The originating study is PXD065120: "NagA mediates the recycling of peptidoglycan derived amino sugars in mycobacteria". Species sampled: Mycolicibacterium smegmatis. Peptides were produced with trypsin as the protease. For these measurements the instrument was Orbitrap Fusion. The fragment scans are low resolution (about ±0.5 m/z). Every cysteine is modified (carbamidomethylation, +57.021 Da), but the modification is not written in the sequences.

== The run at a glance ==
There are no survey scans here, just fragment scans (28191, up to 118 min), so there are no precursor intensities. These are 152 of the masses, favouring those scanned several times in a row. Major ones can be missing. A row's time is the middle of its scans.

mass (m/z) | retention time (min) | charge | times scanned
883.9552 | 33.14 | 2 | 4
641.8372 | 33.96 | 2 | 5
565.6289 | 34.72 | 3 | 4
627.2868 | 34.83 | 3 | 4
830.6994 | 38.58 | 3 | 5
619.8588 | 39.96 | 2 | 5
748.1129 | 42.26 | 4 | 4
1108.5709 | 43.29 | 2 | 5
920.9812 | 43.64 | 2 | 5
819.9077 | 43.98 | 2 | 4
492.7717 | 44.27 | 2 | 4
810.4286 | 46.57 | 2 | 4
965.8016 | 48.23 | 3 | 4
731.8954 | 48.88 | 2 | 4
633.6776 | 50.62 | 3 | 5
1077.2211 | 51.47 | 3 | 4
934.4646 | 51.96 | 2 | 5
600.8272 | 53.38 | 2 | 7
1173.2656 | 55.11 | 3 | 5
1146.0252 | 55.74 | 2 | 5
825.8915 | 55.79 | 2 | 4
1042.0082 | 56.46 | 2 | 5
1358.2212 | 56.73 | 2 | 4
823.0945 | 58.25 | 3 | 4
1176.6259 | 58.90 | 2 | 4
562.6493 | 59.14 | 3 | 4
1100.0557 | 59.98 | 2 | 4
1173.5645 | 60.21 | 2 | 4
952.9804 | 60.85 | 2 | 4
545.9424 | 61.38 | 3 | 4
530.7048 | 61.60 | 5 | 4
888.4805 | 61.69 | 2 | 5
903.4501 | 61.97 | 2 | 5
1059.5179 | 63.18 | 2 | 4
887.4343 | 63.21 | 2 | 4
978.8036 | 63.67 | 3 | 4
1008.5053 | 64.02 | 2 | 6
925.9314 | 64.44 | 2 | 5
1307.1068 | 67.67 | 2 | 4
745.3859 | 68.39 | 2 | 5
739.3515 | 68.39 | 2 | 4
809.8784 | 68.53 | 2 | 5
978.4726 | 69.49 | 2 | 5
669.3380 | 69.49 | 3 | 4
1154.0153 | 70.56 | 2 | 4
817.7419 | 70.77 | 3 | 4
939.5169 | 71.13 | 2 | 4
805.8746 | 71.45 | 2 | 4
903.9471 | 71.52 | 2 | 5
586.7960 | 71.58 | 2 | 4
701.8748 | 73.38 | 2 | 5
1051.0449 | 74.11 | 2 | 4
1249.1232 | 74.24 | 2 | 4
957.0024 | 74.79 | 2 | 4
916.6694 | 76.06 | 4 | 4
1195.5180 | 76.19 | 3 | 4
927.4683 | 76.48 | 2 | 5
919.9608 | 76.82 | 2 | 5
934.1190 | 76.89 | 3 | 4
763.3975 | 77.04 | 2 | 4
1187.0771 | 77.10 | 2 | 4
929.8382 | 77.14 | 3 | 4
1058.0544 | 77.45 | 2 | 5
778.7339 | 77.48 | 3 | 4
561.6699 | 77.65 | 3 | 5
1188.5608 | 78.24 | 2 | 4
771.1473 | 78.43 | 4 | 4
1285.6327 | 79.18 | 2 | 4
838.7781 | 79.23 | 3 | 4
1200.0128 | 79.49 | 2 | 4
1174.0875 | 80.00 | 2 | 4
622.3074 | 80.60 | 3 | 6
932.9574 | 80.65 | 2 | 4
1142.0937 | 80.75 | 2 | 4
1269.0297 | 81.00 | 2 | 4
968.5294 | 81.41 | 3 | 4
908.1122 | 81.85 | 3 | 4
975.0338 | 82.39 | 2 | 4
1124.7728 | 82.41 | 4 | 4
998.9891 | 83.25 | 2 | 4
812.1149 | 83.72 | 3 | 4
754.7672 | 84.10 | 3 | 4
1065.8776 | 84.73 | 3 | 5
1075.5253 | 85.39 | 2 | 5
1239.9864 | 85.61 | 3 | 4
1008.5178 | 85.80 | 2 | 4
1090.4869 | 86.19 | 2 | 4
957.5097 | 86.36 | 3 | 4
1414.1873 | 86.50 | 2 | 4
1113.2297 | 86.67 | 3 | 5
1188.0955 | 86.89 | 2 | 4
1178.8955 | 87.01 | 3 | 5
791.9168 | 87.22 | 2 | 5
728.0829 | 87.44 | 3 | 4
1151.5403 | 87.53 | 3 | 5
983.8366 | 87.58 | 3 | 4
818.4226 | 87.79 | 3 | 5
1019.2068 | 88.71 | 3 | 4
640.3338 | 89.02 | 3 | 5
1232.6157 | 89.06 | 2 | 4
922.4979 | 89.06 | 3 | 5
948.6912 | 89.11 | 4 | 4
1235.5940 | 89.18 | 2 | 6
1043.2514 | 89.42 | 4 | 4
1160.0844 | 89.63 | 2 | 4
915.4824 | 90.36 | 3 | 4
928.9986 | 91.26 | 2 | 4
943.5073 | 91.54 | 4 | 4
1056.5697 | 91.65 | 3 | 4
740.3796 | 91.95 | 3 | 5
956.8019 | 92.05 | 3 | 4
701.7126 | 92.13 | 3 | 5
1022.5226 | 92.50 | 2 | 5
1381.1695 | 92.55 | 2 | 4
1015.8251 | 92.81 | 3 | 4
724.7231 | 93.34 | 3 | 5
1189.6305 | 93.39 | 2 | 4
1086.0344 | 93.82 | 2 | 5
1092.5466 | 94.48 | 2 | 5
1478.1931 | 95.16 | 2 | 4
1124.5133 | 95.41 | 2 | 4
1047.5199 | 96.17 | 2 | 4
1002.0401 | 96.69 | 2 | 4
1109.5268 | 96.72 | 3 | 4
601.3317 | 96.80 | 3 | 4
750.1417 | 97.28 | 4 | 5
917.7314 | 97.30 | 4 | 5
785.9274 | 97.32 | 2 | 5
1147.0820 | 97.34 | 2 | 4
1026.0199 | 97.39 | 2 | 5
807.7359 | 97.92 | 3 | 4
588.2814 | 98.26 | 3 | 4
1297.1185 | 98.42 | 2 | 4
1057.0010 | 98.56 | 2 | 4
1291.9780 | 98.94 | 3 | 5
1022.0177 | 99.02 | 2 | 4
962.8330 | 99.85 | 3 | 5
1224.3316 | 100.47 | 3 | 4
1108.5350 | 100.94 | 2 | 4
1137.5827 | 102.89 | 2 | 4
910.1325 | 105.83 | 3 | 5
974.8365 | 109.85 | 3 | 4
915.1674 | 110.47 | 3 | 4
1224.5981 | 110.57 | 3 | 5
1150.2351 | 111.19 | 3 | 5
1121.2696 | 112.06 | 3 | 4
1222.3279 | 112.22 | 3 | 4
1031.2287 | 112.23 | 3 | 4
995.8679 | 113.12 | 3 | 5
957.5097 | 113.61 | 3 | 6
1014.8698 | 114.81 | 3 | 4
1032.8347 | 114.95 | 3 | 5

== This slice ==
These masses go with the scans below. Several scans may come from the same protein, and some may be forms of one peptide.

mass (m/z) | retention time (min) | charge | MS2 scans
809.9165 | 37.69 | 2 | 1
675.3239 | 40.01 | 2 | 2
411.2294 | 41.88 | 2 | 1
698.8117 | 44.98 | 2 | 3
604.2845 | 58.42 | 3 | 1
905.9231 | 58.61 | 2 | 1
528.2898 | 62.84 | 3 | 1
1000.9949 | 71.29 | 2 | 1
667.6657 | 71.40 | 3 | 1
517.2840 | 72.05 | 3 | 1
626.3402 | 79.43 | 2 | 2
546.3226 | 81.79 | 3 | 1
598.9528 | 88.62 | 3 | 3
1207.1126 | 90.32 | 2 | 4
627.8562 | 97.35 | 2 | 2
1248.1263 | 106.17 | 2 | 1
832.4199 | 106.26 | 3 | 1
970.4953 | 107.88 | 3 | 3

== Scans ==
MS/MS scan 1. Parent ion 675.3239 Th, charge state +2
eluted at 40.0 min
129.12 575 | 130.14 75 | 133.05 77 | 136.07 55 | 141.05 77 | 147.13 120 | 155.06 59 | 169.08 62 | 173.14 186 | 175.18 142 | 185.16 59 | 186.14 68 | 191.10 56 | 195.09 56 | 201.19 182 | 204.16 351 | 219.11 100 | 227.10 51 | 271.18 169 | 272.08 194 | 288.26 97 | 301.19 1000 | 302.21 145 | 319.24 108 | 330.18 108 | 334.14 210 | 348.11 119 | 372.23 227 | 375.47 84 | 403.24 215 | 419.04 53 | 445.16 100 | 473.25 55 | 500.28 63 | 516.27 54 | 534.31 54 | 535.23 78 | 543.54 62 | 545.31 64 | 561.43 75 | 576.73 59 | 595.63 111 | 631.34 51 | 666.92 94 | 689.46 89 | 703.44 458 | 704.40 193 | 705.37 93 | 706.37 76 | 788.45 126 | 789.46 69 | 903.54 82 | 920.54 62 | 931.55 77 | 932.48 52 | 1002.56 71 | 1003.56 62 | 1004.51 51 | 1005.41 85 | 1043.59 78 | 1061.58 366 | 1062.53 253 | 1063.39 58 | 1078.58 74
Sequence: AEM(ox)ADLPAYAPGK (prob. 0.99)
From: Aromatic amino acid aminotransferase (pat, A0R5X8)
Annotation:
301.19: y3
129.12: y1-18
703.44: y7
204.16: y2
372.23: y4
704.40: y7 isotope
173.14: a2
201.19: b2
147.13: y1
348.11: b3
330.18: b3-18
535.23: y5
931.55: y9
1002.56: y10
186.14: y2-18
136.07: Imm-Y
516.27: b5-18
534.31: b5
419.04: b4
932.48: y9 isotope

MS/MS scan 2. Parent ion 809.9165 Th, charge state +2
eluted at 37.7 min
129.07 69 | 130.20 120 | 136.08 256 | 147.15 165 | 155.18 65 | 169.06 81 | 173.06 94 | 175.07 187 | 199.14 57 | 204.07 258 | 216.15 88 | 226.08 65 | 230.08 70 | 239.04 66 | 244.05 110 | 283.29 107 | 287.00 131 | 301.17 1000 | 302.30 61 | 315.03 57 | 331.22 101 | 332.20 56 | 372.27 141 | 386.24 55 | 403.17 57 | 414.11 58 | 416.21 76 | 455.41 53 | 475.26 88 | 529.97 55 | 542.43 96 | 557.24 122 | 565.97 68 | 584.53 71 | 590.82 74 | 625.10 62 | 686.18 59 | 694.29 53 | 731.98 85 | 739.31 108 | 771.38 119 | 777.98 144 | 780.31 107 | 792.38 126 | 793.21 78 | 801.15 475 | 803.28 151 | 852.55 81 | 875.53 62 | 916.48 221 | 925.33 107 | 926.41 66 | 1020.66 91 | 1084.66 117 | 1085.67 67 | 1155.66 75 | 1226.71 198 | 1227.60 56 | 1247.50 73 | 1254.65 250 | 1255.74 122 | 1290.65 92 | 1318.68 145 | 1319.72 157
Against scan 1, this peptide measures about 269.19 Da heavier. Recurring here: that scan's y1, y2, y3 and y4. Shifted by that mass: that scan's b5 to 803.28 (b7 here).
Sequence: LRAEM(ox)ADLPAYAPGK (prob. 0.99)
From: Aromatic amino acid aminotransferase (pat, A0R5X8)
Annotation:
301.17: y3
801.15: parent-18^2
204.07: y2
136.08: Imm-Y
916.48: b8
147.15: y1
803.28: b7
1318.68: b12
372.27: y4
130.20: y1-17
1084.66: b10
283.29: y3-18
1290.65: a12
1247.50: b11
129.07: y1-18
1085.67: b10 isotope

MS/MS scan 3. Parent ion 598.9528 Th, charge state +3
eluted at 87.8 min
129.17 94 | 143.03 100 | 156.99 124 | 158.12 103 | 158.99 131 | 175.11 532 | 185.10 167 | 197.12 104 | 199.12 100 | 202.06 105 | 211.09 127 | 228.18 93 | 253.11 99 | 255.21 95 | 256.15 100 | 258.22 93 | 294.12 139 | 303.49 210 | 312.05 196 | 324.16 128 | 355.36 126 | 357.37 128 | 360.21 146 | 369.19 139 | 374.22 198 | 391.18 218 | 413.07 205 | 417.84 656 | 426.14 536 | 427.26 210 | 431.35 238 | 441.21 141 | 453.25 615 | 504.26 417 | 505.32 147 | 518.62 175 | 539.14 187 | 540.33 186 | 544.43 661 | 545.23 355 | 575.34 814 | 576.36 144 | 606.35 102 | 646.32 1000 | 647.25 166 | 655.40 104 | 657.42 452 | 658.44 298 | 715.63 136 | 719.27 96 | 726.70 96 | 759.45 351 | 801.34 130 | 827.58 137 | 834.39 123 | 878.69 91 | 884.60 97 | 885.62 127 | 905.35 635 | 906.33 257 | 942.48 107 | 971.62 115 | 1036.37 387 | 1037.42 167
Sequence: DHTHDLDAMLAAITDR (prob. 0.99)
From: Aromatic amino acid aminotransferase (pat, A0R5X8)
Annotation:
646.32: y6
575.34: y5
417.84: b7^2
905.35: b8
453.25: b8^2
175.11: y1
504.26: y4
1036.37: b9
759.45: y7
906.33: b8 isotope
391.18: y3
518.62: b9^2
1037.42: b9 isotope
647.25: y6 isotope
505.32: y4 isotope
360.21: b6^2
576.36: y5 isotope
834.39: b7
606.35: b5
253.11: b2
719.27: b6

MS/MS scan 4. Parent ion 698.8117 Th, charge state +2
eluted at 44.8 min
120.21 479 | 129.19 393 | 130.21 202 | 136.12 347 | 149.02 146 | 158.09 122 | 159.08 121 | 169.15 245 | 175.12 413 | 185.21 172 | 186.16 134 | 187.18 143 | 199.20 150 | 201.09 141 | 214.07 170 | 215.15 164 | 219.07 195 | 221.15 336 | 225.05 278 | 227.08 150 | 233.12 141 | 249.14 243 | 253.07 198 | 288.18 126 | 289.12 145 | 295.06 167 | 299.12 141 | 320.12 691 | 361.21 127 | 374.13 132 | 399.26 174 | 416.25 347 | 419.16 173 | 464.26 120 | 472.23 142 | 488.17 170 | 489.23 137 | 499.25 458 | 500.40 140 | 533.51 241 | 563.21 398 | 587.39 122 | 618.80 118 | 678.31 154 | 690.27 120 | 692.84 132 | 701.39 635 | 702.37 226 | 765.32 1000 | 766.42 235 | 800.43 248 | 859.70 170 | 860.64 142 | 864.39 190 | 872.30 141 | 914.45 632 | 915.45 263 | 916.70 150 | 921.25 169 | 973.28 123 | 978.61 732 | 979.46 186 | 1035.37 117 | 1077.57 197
Sequence: DGFVNVSDM(ox)PGSR (prob. 0.99)
From: Immunogenic protein MPB64/MPT64 (MSMEG_1051, A0QRB0)
Annotation:
765.32: y7
978.61: y9
320.12: b3
701.39: b7-18
120.21: Imm-F
175.12: y1
563.21: y5
416.25: y4
766.42: y7 isotope
1077.57: y10
864.39: y8
979.46: y9 isotope
399.26: y4-17
419.16: b4
678.31: y6
158.09: y1-17

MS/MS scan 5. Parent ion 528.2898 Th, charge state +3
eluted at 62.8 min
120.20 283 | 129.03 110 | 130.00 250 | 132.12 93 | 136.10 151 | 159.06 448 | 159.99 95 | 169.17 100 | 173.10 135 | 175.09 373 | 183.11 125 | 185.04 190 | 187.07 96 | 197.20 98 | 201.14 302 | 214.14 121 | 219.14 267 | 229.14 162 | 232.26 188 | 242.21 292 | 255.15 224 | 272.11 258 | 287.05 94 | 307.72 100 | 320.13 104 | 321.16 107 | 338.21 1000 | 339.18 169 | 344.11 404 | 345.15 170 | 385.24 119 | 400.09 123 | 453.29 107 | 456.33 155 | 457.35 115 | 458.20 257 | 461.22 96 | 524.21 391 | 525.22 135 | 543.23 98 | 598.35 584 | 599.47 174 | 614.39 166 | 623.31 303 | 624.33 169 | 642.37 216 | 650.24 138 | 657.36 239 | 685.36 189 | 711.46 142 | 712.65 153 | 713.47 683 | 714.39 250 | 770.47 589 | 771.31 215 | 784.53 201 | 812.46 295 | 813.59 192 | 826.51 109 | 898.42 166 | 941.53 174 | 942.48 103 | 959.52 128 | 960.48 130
Sequence: GALVADSAGALQASVPR (prob. 0.95)
From: Immunogenic protein MPB64/MPT64 (MSMEG_1051, A0QRB0)
Annotation:
770.47: y7
175.09: y1
242.21: b3
272.11: y2
458.20: y4
657.36: y6
771.31: y7 isotope
685.36: b8
898.42: y9
614.39: b7
214.14: a3
129.03: b2

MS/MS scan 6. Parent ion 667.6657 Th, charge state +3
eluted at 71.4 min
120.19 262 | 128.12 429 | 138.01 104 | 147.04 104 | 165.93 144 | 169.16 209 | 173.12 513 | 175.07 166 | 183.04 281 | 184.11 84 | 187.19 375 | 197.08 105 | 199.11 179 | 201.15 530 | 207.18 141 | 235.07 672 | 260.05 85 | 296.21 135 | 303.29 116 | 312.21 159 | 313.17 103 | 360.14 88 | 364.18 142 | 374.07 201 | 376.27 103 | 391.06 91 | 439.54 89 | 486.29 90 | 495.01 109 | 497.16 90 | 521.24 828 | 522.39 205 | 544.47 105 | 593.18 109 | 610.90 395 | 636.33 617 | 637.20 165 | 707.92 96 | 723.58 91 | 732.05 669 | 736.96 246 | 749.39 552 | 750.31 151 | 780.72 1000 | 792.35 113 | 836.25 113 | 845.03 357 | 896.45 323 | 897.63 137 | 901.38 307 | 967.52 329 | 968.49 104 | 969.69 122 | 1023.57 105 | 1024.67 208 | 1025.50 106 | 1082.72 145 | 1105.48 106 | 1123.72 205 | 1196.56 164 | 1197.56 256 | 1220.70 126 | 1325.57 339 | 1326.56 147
Sequence: VTIGAPHENDAFLDFAQR (prob. 0.99)
From: Aromatic amino acid aminotransferase (pat, A0R5X8)
Annotation:
780.72: y13^2
521.24: y4
732.05: y12^2
636.33: y5
749.39: y6
201.15: b2
173.12: a2
1325.57: y11
967.52: y8
896.45: y7
901.38: y16^2
183.04: b2-18
120.19: Imm-F
522.39: y4 isotope
374.07: y3
175.07: y1
637.20: y5 isotope
1196.56: y10
750.31: y6 isotope
1326.56: y11 isotope
897.63: y7 isotope
296.21: b3-18
303.29: y2
1105.48: b11
544.47: b11-18^2 or y14^3
968.49: y8 isotope

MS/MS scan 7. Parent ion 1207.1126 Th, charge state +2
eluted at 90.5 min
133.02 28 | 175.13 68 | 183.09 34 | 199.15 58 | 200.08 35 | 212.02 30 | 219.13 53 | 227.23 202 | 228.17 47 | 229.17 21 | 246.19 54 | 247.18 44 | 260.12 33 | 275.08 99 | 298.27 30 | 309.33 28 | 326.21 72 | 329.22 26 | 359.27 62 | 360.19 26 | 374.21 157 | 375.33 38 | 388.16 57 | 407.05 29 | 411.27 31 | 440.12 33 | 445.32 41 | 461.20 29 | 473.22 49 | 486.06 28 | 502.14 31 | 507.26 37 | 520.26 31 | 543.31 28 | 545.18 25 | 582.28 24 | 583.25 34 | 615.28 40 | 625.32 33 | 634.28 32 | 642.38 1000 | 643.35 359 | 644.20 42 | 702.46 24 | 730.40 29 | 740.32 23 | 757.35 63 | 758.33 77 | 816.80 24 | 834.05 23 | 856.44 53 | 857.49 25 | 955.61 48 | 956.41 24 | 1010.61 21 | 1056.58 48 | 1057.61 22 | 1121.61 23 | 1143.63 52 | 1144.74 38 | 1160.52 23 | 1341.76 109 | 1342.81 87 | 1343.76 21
Sequence: LIFVCNPNNPTSTVVDPGELAR (prob. 0.99)
From: Aromatic amino acid aminotransferase (pat, A0R5X8)
Annotation:
642.38: y6
643.35: y6 isotope
227.23: b2
374.21: b3
1341.76: y13
1342.81: y13 isotope
175.13: y1
757.35: y7
359.27: y3
199.15: a2
246.19: y2
856.44: y8
1143.63: y11
473.22: b4
955.61: y9
1056.58: y10
445.32: a4
615.28: b5-18
375.33: b3 isotope
1144.74: y11 isotope
625.32: y6-17
730.40: b6-17
545.18: y5
857.49: y8 isotope
956.41: y9 isotope
740.32: y7-17
834.05: y16^2
1057.61: y10 isotope

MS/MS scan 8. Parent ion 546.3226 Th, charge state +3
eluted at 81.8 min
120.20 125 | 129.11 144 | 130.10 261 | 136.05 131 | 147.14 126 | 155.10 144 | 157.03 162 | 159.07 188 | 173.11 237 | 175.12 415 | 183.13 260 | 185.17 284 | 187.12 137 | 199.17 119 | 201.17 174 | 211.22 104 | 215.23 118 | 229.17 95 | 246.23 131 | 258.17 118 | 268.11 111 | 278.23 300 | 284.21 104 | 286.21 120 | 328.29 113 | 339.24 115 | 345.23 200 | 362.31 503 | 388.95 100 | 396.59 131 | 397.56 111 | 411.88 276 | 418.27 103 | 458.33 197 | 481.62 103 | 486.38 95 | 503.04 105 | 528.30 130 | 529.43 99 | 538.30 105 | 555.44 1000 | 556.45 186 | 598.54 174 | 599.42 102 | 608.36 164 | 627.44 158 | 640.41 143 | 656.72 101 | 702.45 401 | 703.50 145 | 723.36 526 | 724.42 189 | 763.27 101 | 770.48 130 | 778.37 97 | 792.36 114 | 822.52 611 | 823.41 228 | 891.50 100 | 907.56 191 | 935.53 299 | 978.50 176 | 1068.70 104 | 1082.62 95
Sequence: PGSRPLDVIFPIVAR (prob. 0.99)
From: Immunogenic protein MPB64/MPT64 (MSMEG_1051, A0QRB0)
Annotation:
555.44: y5
822.52: b8
723.36: b7
362.31: b7^2
175.12: y1
702.45: y6
278.23: y5^2
935.53: b9
411.88: b8^2
173.11: y3^2
823.41: b8 isotope
345.23: y3
458.33: y4
724.42: b7 isotope
556.45: y5 isotope
608.36: b6
703.50: y6 isotope
155.10: b2
246.23: y2
770.48: y14^2
120.20: Imm-F
538.30: y5-17
229.17: y2-17
1082.62: b10

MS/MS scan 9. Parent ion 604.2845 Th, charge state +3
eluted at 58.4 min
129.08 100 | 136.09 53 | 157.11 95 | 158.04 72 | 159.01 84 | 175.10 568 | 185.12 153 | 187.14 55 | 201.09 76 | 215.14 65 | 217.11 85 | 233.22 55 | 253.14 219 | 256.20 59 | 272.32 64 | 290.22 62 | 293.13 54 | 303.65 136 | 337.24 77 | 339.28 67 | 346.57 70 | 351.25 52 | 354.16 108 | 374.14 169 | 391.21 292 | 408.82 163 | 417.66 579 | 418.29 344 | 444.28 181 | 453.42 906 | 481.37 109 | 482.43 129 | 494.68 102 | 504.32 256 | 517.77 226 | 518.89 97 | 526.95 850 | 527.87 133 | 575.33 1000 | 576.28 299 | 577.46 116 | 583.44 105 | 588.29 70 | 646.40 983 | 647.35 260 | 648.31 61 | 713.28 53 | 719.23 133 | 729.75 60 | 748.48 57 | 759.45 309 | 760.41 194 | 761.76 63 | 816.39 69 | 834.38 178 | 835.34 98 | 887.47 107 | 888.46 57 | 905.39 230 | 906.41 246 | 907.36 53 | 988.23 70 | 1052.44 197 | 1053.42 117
Relative to scan 3, the neutral mass is about 16.00 Da heavier. Shared peaks include scan 3's b8, b8^2, y1, y3, y4, y5, y6 and y7. Shifted by that mass, divided by the ion's charge: that scan's b9 to 1052.44, b9^2 to 526.95.
Sequence: DHTHDLDAM(ox)LAAITDR (prob. 0.99)
From: Aromatic amino acid aminotransferase (pat, A0R5X8)
Annotation:
575.33: y5
646.40: y6
453.42: b8^2
526.95: b9^2
417.66: b7^2
175.10: y1
759.45: y7
576.28: y5 isotope
391.21: y3
647.35: y6 isotope
504.32: y4
906.41: y8
905.39: b8
517.77: b9-18^2
253.14: b2
1052.44: b9
760.41: y7 isotope
444.28: b8-18^2
834.38: b7
374.14: y3-17
303.65: b5^2
719.23: b6
1053.42: b9 isotope
354.16: b3
583.44: b10^2
835.34: b7 isotope
157.11: y1-18
588.29: b5-18
816.39: b7-18
290.22: y2
907.36: y8 isotope

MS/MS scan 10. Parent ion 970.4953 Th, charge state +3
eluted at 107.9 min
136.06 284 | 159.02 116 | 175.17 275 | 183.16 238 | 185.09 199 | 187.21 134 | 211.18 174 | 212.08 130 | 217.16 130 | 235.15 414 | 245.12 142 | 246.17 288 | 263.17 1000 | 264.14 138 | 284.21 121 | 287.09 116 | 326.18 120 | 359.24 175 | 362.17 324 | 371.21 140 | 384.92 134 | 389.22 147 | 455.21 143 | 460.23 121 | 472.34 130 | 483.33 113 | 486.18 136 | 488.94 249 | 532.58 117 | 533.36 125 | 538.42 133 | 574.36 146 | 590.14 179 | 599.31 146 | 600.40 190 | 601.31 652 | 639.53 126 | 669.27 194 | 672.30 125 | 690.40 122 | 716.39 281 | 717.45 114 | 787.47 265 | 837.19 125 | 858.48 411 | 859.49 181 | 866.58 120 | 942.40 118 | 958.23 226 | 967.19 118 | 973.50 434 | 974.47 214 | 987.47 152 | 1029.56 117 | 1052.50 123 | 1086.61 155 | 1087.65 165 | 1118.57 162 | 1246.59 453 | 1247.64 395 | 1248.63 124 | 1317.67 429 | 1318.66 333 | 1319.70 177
Sequence: VYVPFSATSVSQAAAIACLDAADELLAR (prob. 0.99)
From: Aromatic amino acid aminotransferase (pat, A0R5X8)
Annotation:
263.17: b2
601.31: y5
1246.59: y11
973.50: y9
1317.67: y12
235.15: a2
858.48: y8
1247.64: y11 isotope
1318.66: y12 isotope
362.17: b3
246.17: y2
136.06: Imm-Y
716.39: y6
175.17: y1
787.47: y7
974.47: y9 isotope
859.49: y8 isotope
359.24: y3
1086.61: y10
245.12: b2-18
472.34: y4
717.45: y6 isotope

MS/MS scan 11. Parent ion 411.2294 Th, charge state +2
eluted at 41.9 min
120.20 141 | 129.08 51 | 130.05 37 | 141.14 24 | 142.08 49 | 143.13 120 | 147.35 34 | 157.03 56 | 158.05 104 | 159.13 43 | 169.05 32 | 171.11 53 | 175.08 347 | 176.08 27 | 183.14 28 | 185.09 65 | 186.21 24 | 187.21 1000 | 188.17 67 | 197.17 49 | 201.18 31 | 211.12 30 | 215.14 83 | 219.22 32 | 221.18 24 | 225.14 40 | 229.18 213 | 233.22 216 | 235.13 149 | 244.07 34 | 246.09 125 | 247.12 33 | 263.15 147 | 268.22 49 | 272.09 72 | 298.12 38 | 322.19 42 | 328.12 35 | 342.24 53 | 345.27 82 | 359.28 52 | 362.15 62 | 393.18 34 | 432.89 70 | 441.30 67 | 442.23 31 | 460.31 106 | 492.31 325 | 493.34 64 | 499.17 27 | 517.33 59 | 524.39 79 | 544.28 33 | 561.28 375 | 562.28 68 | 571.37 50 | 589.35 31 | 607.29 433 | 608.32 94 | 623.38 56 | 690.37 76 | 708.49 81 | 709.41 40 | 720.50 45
Sequence: TLDFVAR (prob. 0.99)
From: Aromatic amino acid aminotransferase (pat, A0R5X8)
Annotation:
187.21: a2
607.29: y5
175.08: y1
492.31: y4
229.18: y2-17
120.20: Imm-F
246.09: y2
158.05: y1-17
608.32: y5 isotope
215.14: b2
345.27: y3
493.34: y4 isotope
197.17: b2-18
589.35: y5-18

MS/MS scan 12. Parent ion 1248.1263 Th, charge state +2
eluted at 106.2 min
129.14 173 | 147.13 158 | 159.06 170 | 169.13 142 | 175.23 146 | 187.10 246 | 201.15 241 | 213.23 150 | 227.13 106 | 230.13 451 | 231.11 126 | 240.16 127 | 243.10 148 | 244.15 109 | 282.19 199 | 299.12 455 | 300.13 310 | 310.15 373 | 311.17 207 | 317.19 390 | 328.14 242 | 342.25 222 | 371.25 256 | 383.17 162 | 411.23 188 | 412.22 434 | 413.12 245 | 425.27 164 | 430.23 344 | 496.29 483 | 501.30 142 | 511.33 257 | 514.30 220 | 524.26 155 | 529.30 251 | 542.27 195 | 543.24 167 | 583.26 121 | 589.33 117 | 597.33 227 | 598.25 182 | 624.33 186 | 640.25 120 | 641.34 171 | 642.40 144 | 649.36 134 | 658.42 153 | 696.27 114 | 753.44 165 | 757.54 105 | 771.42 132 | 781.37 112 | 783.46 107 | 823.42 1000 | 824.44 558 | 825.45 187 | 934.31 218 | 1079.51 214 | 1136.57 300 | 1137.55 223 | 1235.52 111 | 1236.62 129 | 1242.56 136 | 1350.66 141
Sequence: TQSLVLEVFQDVGGAQPETWYK (prob. 0.99)
From: Immunogenic protein MPB64/MPT64 (MSMEG_1051, A0QRB0)
Annotation:
823.42: y6
824.44: y6 isotope
496.29: y3
299.12: b3-18
230.13: b2
412.22: b4-18
317.19: b3
310.15: y2
430.23: b4
1136.57: y10
511.33: b5-18
529.30: b5
597.33: y4
1137.55: y10 isotope
1079.51: y9
624.33: b6-18
129.14: y1-18
159.06: Imm-W
753.44: b7-18
147.13: y1
642.40: b6
501.30: a5
1350.66: y12
1242.56: b11-18
771.42: b7
1235.52: y11

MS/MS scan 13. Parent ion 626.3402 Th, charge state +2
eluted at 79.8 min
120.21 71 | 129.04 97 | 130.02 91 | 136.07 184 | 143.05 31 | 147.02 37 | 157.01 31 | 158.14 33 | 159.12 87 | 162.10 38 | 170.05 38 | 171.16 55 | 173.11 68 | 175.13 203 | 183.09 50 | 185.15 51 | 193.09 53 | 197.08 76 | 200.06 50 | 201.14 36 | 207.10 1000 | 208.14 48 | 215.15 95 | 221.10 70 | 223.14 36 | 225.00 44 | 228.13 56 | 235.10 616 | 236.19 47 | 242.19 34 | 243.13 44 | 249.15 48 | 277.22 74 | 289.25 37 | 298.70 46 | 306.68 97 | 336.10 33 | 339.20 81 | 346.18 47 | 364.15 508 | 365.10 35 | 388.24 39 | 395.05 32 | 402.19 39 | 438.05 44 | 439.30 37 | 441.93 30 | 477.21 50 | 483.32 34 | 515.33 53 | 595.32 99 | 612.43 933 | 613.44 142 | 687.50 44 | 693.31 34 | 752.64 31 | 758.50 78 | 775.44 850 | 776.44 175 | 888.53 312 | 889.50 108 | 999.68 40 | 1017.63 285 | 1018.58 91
Sequence: SFEIYPLQVR (prob. 0.99)
From: Aromatic amino acid aminotransferase (pat, A0R5X8)
Annotation:
207.10: a2
612.43: y5
775.44: y6
235.10: b2
364.15: b3
888.53: y7
1017.63: y8
175.13: y1
136.07: Imm-Y
776.44: y6 isotope
613.44: y5 isotope
889.50: y7 isotope
595.32: y5-17
306.68: y5^2
1018.58: y8 isotope
758.50: y6-17
120.21: Imm-F
515.33: y4
477.21: b4
346.18: b3-18
402.19: y3
388.24: y6^2
365.10: b3 isotope
158.14: y1-17
336.10: a3

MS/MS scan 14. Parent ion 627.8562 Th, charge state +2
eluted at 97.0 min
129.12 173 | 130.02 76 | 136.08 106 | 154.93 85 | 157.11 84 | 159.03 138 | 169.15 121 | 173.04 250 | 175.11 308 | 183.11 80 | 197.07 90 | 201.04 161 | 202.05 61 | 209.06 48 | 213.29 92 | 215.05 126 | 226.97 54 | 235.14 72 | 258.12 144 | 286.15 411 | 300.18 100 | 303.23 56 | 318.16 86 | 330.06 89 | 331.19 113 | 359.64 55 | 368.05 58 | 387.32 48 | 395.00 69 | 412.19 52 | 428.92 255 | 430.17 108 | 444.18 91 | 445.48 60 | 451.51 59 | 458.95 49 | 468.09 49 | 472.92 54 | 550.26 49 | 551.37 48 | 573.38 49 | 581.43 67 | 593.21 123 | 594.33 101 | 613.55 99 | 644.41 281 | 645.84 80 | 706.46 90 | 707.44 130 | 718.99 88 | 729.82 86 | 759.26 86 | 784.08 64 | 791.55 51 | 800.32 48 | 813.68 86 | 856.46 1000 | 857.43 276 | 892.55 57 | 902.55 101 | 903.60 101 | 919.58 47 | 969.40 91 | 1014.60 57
Sequence: DGLLPDSLGLVR (prob. 0.99)
From: Aromatic amino acid aminotransferase (pat, A0R5X8)
Annotation:
856.46: y8
286.15: b3
175.11: y1
644.41: y6
857.43: y8 isotope
428.92: y8^2
173.04: b2
258.12: a3
593.21: b6-18
444.18: y4
157.11: y1-18
387.32: y3

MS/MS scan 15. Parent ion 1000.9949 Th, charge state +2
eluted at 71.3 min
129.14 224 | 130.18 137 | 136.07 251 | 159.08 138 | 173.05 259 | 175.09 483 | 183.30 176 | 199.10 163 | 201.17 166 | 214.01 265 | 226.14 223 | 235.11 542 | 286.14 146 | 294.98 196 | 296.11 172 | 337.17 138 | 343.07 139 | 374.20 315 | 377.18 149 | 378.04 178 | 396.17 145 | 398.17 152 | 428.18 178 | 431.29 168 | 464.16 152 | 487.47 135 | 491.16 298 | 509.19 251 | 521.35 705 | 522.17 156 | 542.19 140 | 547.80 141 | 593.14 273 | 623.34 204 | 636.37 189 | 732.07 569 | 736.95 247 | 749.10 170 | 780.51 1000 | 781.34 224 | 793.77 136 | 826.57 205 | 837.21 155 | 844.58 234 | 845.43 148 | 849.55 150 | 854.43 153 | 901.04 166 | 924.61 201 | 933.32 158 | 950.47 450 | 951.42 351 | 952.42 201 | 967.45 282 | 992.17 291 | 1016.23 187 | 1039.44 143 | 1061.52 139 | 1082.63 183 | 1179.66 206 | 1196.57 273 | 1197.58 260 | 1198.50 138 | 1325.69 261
Same neutral mass as scan 6, at another charge and at about the same time. The peaks in common include that scan's y3, y5, y8, y10, y11, y12^2, y13^2 and y16^2.
Sequence: VTIGAPHENDAFLDFAQR (prob. 0.99)
From: Aromatic amino acid aminotransferase (pat, A0R5X8)
Annotation:
780.51: y13^2
521.35: y4 or b6-18
732.07: y12^2
175.09: y1
950.47: y8-17
951.42: y8-17 isotope
374.20: y3
992.17: parent-18^2
967.45: y8
1196.57: y10
1325.69: y11
1197.58: y10 isotope
173.05: a2
844.58: y15^2
636.37: y5
1082.63: y9
201.17: b2
901.04: y16^2
286.14: a3 or y2-17

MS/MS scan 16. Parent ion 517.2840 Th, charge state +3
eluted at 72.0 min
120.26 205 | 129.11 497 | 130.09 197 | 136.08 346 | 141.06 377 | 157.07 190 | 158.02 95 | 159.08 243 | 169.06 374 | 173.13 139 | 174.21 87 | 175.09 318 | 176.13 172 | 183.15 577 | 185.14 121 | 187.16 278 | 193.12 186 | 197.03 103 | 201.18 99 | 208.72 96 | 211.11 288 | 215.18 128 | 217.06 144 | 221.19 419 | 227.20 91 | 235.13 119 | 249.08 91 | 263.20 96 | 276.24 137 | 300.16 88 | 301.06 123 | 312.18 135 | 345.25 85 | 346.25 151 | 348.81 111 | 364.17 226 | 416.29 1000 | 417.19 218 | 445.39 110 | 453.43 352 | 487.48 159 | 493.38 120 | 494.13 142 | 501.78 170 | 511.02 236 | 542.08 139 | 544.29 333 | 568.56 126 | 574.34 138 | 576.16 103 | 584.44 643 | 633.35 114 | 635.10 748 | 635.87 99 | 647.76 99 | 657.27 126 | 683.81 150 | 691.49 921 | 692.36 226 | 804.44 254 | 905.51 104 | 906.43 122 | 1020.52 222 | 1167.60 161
Sequence: APITFDTLFKPGSR (prob. 0.99)
From: Immunogenic protein MPB64/MPT64 (MSMEG_1051, A0QRB0)
Annotation:
416.29: y4
691.49: y12^2 or y6
635.10: y11^2
584.44: y10^2
141.06: a2
169.06: b2
453.43: y8^2
544.29: y5
175.09: y1
804.44: y7
511.02: y9^2
1020.52: y9
417.19: y4 isotope
157.07: y1-18
501.78: y9-18^2
1167.60: y10
346.25: y6^2
905.51: y8
208.72: y4^2

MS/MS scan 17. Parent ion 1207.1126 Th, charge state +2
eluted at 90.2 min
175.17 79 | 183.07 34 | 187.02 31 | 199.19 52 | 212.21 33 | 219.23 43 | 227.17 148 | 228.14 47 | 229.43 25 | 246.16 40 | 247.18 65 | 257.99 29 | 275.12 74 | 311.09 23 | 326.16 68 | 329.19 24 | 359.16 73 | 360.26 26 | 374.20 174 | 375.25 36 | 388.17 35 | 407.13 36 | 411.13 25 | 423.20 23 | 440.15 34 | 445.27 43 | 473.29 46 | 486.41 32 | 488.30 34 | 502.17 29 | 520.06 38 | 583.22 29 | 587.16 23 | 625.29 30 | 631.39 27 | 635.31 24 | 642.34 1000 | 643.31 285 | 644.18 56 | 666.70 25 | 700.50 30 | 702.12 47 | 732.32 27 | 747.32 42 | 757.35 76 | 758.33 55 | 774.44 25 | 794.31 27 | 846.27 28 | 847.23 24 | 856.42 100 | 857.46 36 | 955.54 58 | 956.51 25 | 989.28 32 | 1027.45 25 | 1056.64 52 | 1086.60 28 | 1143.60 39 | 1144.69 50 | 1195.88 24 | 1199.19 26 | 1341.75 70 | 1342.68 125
The same precursor as scan 7 and at about the same time. Shared peaks include scan 7's y3, y6, y7, y8, y9, y10, y11 and y13.
Sequence: LIFVCNPNNPTSTVVDPGELAR (prob. 0.99)
From: Aromatic amino acid aminotransferase (pat, A0R5X8)
Annotation:
642.34: y6
643.31: y6 isotope
374.20: b3
227.17: b2
856.42: y8
175.17: y1
757.35: y7
359.16: y3
1341.75: y13
955.54: y9
1056.64: y10
199.19: a2
473.29: b4
445.27: a4
747.32: b6
246.16: y2
1143.60: y11
857.46: y8 isotope
375.25: b3 isotope
488.30: y4
625.29: y6-17
956.51: y9 isotope

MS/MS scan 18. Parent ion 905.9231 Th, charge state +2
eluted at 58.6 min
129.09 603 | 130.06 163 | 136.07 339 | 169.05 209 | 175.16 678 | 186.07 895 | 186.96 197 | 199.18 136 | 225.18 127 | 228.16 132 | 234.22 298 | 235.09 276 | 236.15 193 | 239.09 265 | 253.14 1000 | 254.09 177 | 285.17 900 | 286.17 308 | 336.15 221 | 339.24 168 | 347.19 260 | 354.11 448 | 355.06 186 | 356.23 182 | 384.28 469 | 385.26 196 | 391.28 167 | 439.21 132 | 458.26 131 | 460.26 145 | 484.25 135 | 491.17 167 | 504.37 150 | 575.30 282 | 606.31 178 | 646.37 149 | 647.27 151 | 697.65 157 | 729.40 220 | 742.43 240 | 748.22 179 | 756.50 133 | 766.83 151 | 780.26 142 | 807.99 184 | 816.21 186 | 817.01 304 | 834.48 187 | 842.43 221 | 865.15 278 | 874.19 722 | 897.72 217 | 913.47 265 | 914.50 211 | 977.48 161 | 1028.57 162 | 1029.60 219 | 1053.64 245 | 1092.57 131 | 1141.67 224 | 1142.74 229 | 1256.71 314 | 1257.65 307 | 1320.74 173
Same neutral mass as scan 9, at another charge and at about the same time. Shared peaks include that scan's b2, b3, b7, y1, y3, y4, y5 and y6.
Sequence: DHTHDLDAM(ox)LAAITDR (prob. 0.99)
From: Aromatic amino acid aminotransferase (pat, A0R5X8)
Annotation:
253.14: b2
175.16: y1
354.11: b3
575.30: y5
742.43: y7-17
336.15: b3-18
729.40: y13^2
834.48: b7
816.21: b7-18
606.31: b5
1320.74: y12
491.17: b4
391.28: y3
977.48: y9
504.37: y4
646.37: y6
1092.57: y10
225.18: a2

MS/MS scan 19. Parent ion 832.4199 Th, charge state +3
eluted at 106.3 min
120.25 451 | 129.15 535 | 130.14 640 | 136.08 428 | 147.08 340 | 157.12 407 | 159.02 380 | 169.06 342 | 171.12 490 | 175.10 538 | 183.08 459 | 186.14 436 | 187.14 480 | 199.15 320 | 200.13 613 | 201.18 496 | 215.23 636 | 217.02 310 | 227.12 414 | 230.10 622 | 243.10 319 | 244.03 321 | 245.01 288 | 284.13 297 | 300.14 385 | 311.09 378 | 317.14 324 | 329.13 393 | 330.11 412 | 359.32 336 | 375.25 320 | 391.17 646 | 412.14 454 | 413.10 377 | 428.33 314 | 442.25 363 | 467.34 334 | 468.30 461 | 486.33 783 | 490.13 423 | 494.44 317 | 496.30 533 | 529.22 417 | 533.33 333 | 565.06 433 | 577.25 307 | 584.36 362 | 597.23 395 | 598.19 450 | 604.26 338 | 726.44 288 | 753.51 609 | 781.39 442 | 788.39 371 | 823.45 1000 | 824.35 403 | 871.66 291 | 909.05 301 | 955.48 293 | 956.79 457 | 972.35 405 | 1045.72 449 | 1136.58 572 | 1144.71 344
The same neutral mass as scan 12, in a different charge state and at about the same time. Recurring here: that scan's b2, b3, b5, y1, y3, y4, y6 and y10.
Sequence: TQSLVLEVFQDVGGAQPETWYK (prob. 0.90)
From: Immunogenic protein MPB64/MPT64 (MSMEG_1051, A0QRB0)
Annotation:
823.45: y6
230.10: b2
1136.58: y10
129.15: y1-18
496.30: y3
120.25: Imm-F
136.08: Imm-Y
529.22: b5
824.35: y6 isotope
597.23: y4
159.02: Imm-W
147.08: y1
317.14: b3
726.44: y5

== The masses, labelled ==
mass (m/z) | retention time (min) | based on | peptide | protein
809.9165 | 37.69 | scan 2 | LRAEM(ox)ADLPAYAPGK | pat
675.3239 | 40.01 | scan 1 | AEM(ox)ADLPAYAPGK | pat
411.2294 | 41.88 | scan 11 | TLDFVAR | pat
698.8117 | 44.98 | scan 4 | DGFVNVSDM(ox)PGSR | Immunogenic protein MPB64/MPT64 (A0QRB0)
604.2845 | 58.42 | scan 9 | DHTHDLDAM(ox)LAAITDR | pat
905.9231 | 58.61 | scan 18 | DHTHDLDAM(ox)LAAITDR | pat
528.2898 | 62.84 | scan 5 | GALVADSAGALQASVPR | Immunogenic protein MPB64/MPT64 (A0QRB0)
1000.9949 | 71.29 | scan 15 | VTIGAPHENDAFLDFAQR | pat
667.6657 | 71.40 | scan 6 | VTIGAPHENDAFLDFAQR | pat
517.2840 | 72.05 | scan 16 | APITFDTLFKPGSR | Immunogenic protein MPB64/MPT64 (A0QRB0)
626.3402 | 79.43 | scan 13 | SFEIYPLQVR | pat
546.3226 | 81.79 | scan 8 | PGSRPLDVIFPIVAR | Immunogenic protein MPB64/MPT64 (A0QRB0)
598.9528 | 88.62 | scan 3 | DHTHDLDAMLAAITDR | pat
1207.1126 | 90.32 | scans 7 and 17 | LIFVCNPNNPTSTVVDPGELAR | pat
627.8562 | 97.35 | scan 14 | DGLLPDSLGLVR | pat
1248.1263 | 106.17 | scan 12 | TQSLVLEVFQDVGGAQPETWYK | Immunogenic protein MPB64/MPT64 (A0QRB0)
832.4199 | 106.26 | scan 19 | TQSLVLEVFQDVGGAQPETWYK | Immunogenic protein MPB64/MPT64 (A0QRB0)
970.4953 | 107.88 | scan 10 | VYVPFSATSVSQAAAIACLDAADELLAR | pat

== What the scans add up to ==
- Scans 1, 2, 3, 6, 7, 9, 10, 11, 13, 14, 15, 17 and 18: 9 peptides of Aromatic amino acid aminotransferase (pat, A0R5X8). These scans cover residues 5-19, 107-116, 129-144, 147-168, 191-202, 240-267, 305-311 and 329-346 of its 361 residues.
- Scans 4, 5, 8, 12, 16 and 19: 5 peptides of Immunogenic protein MPB64/MPT64 (MSMEG_1051, A0QRB0). These scans cover residues 77-89, 114-135, 145-169 and 209-225 of its 233 residues.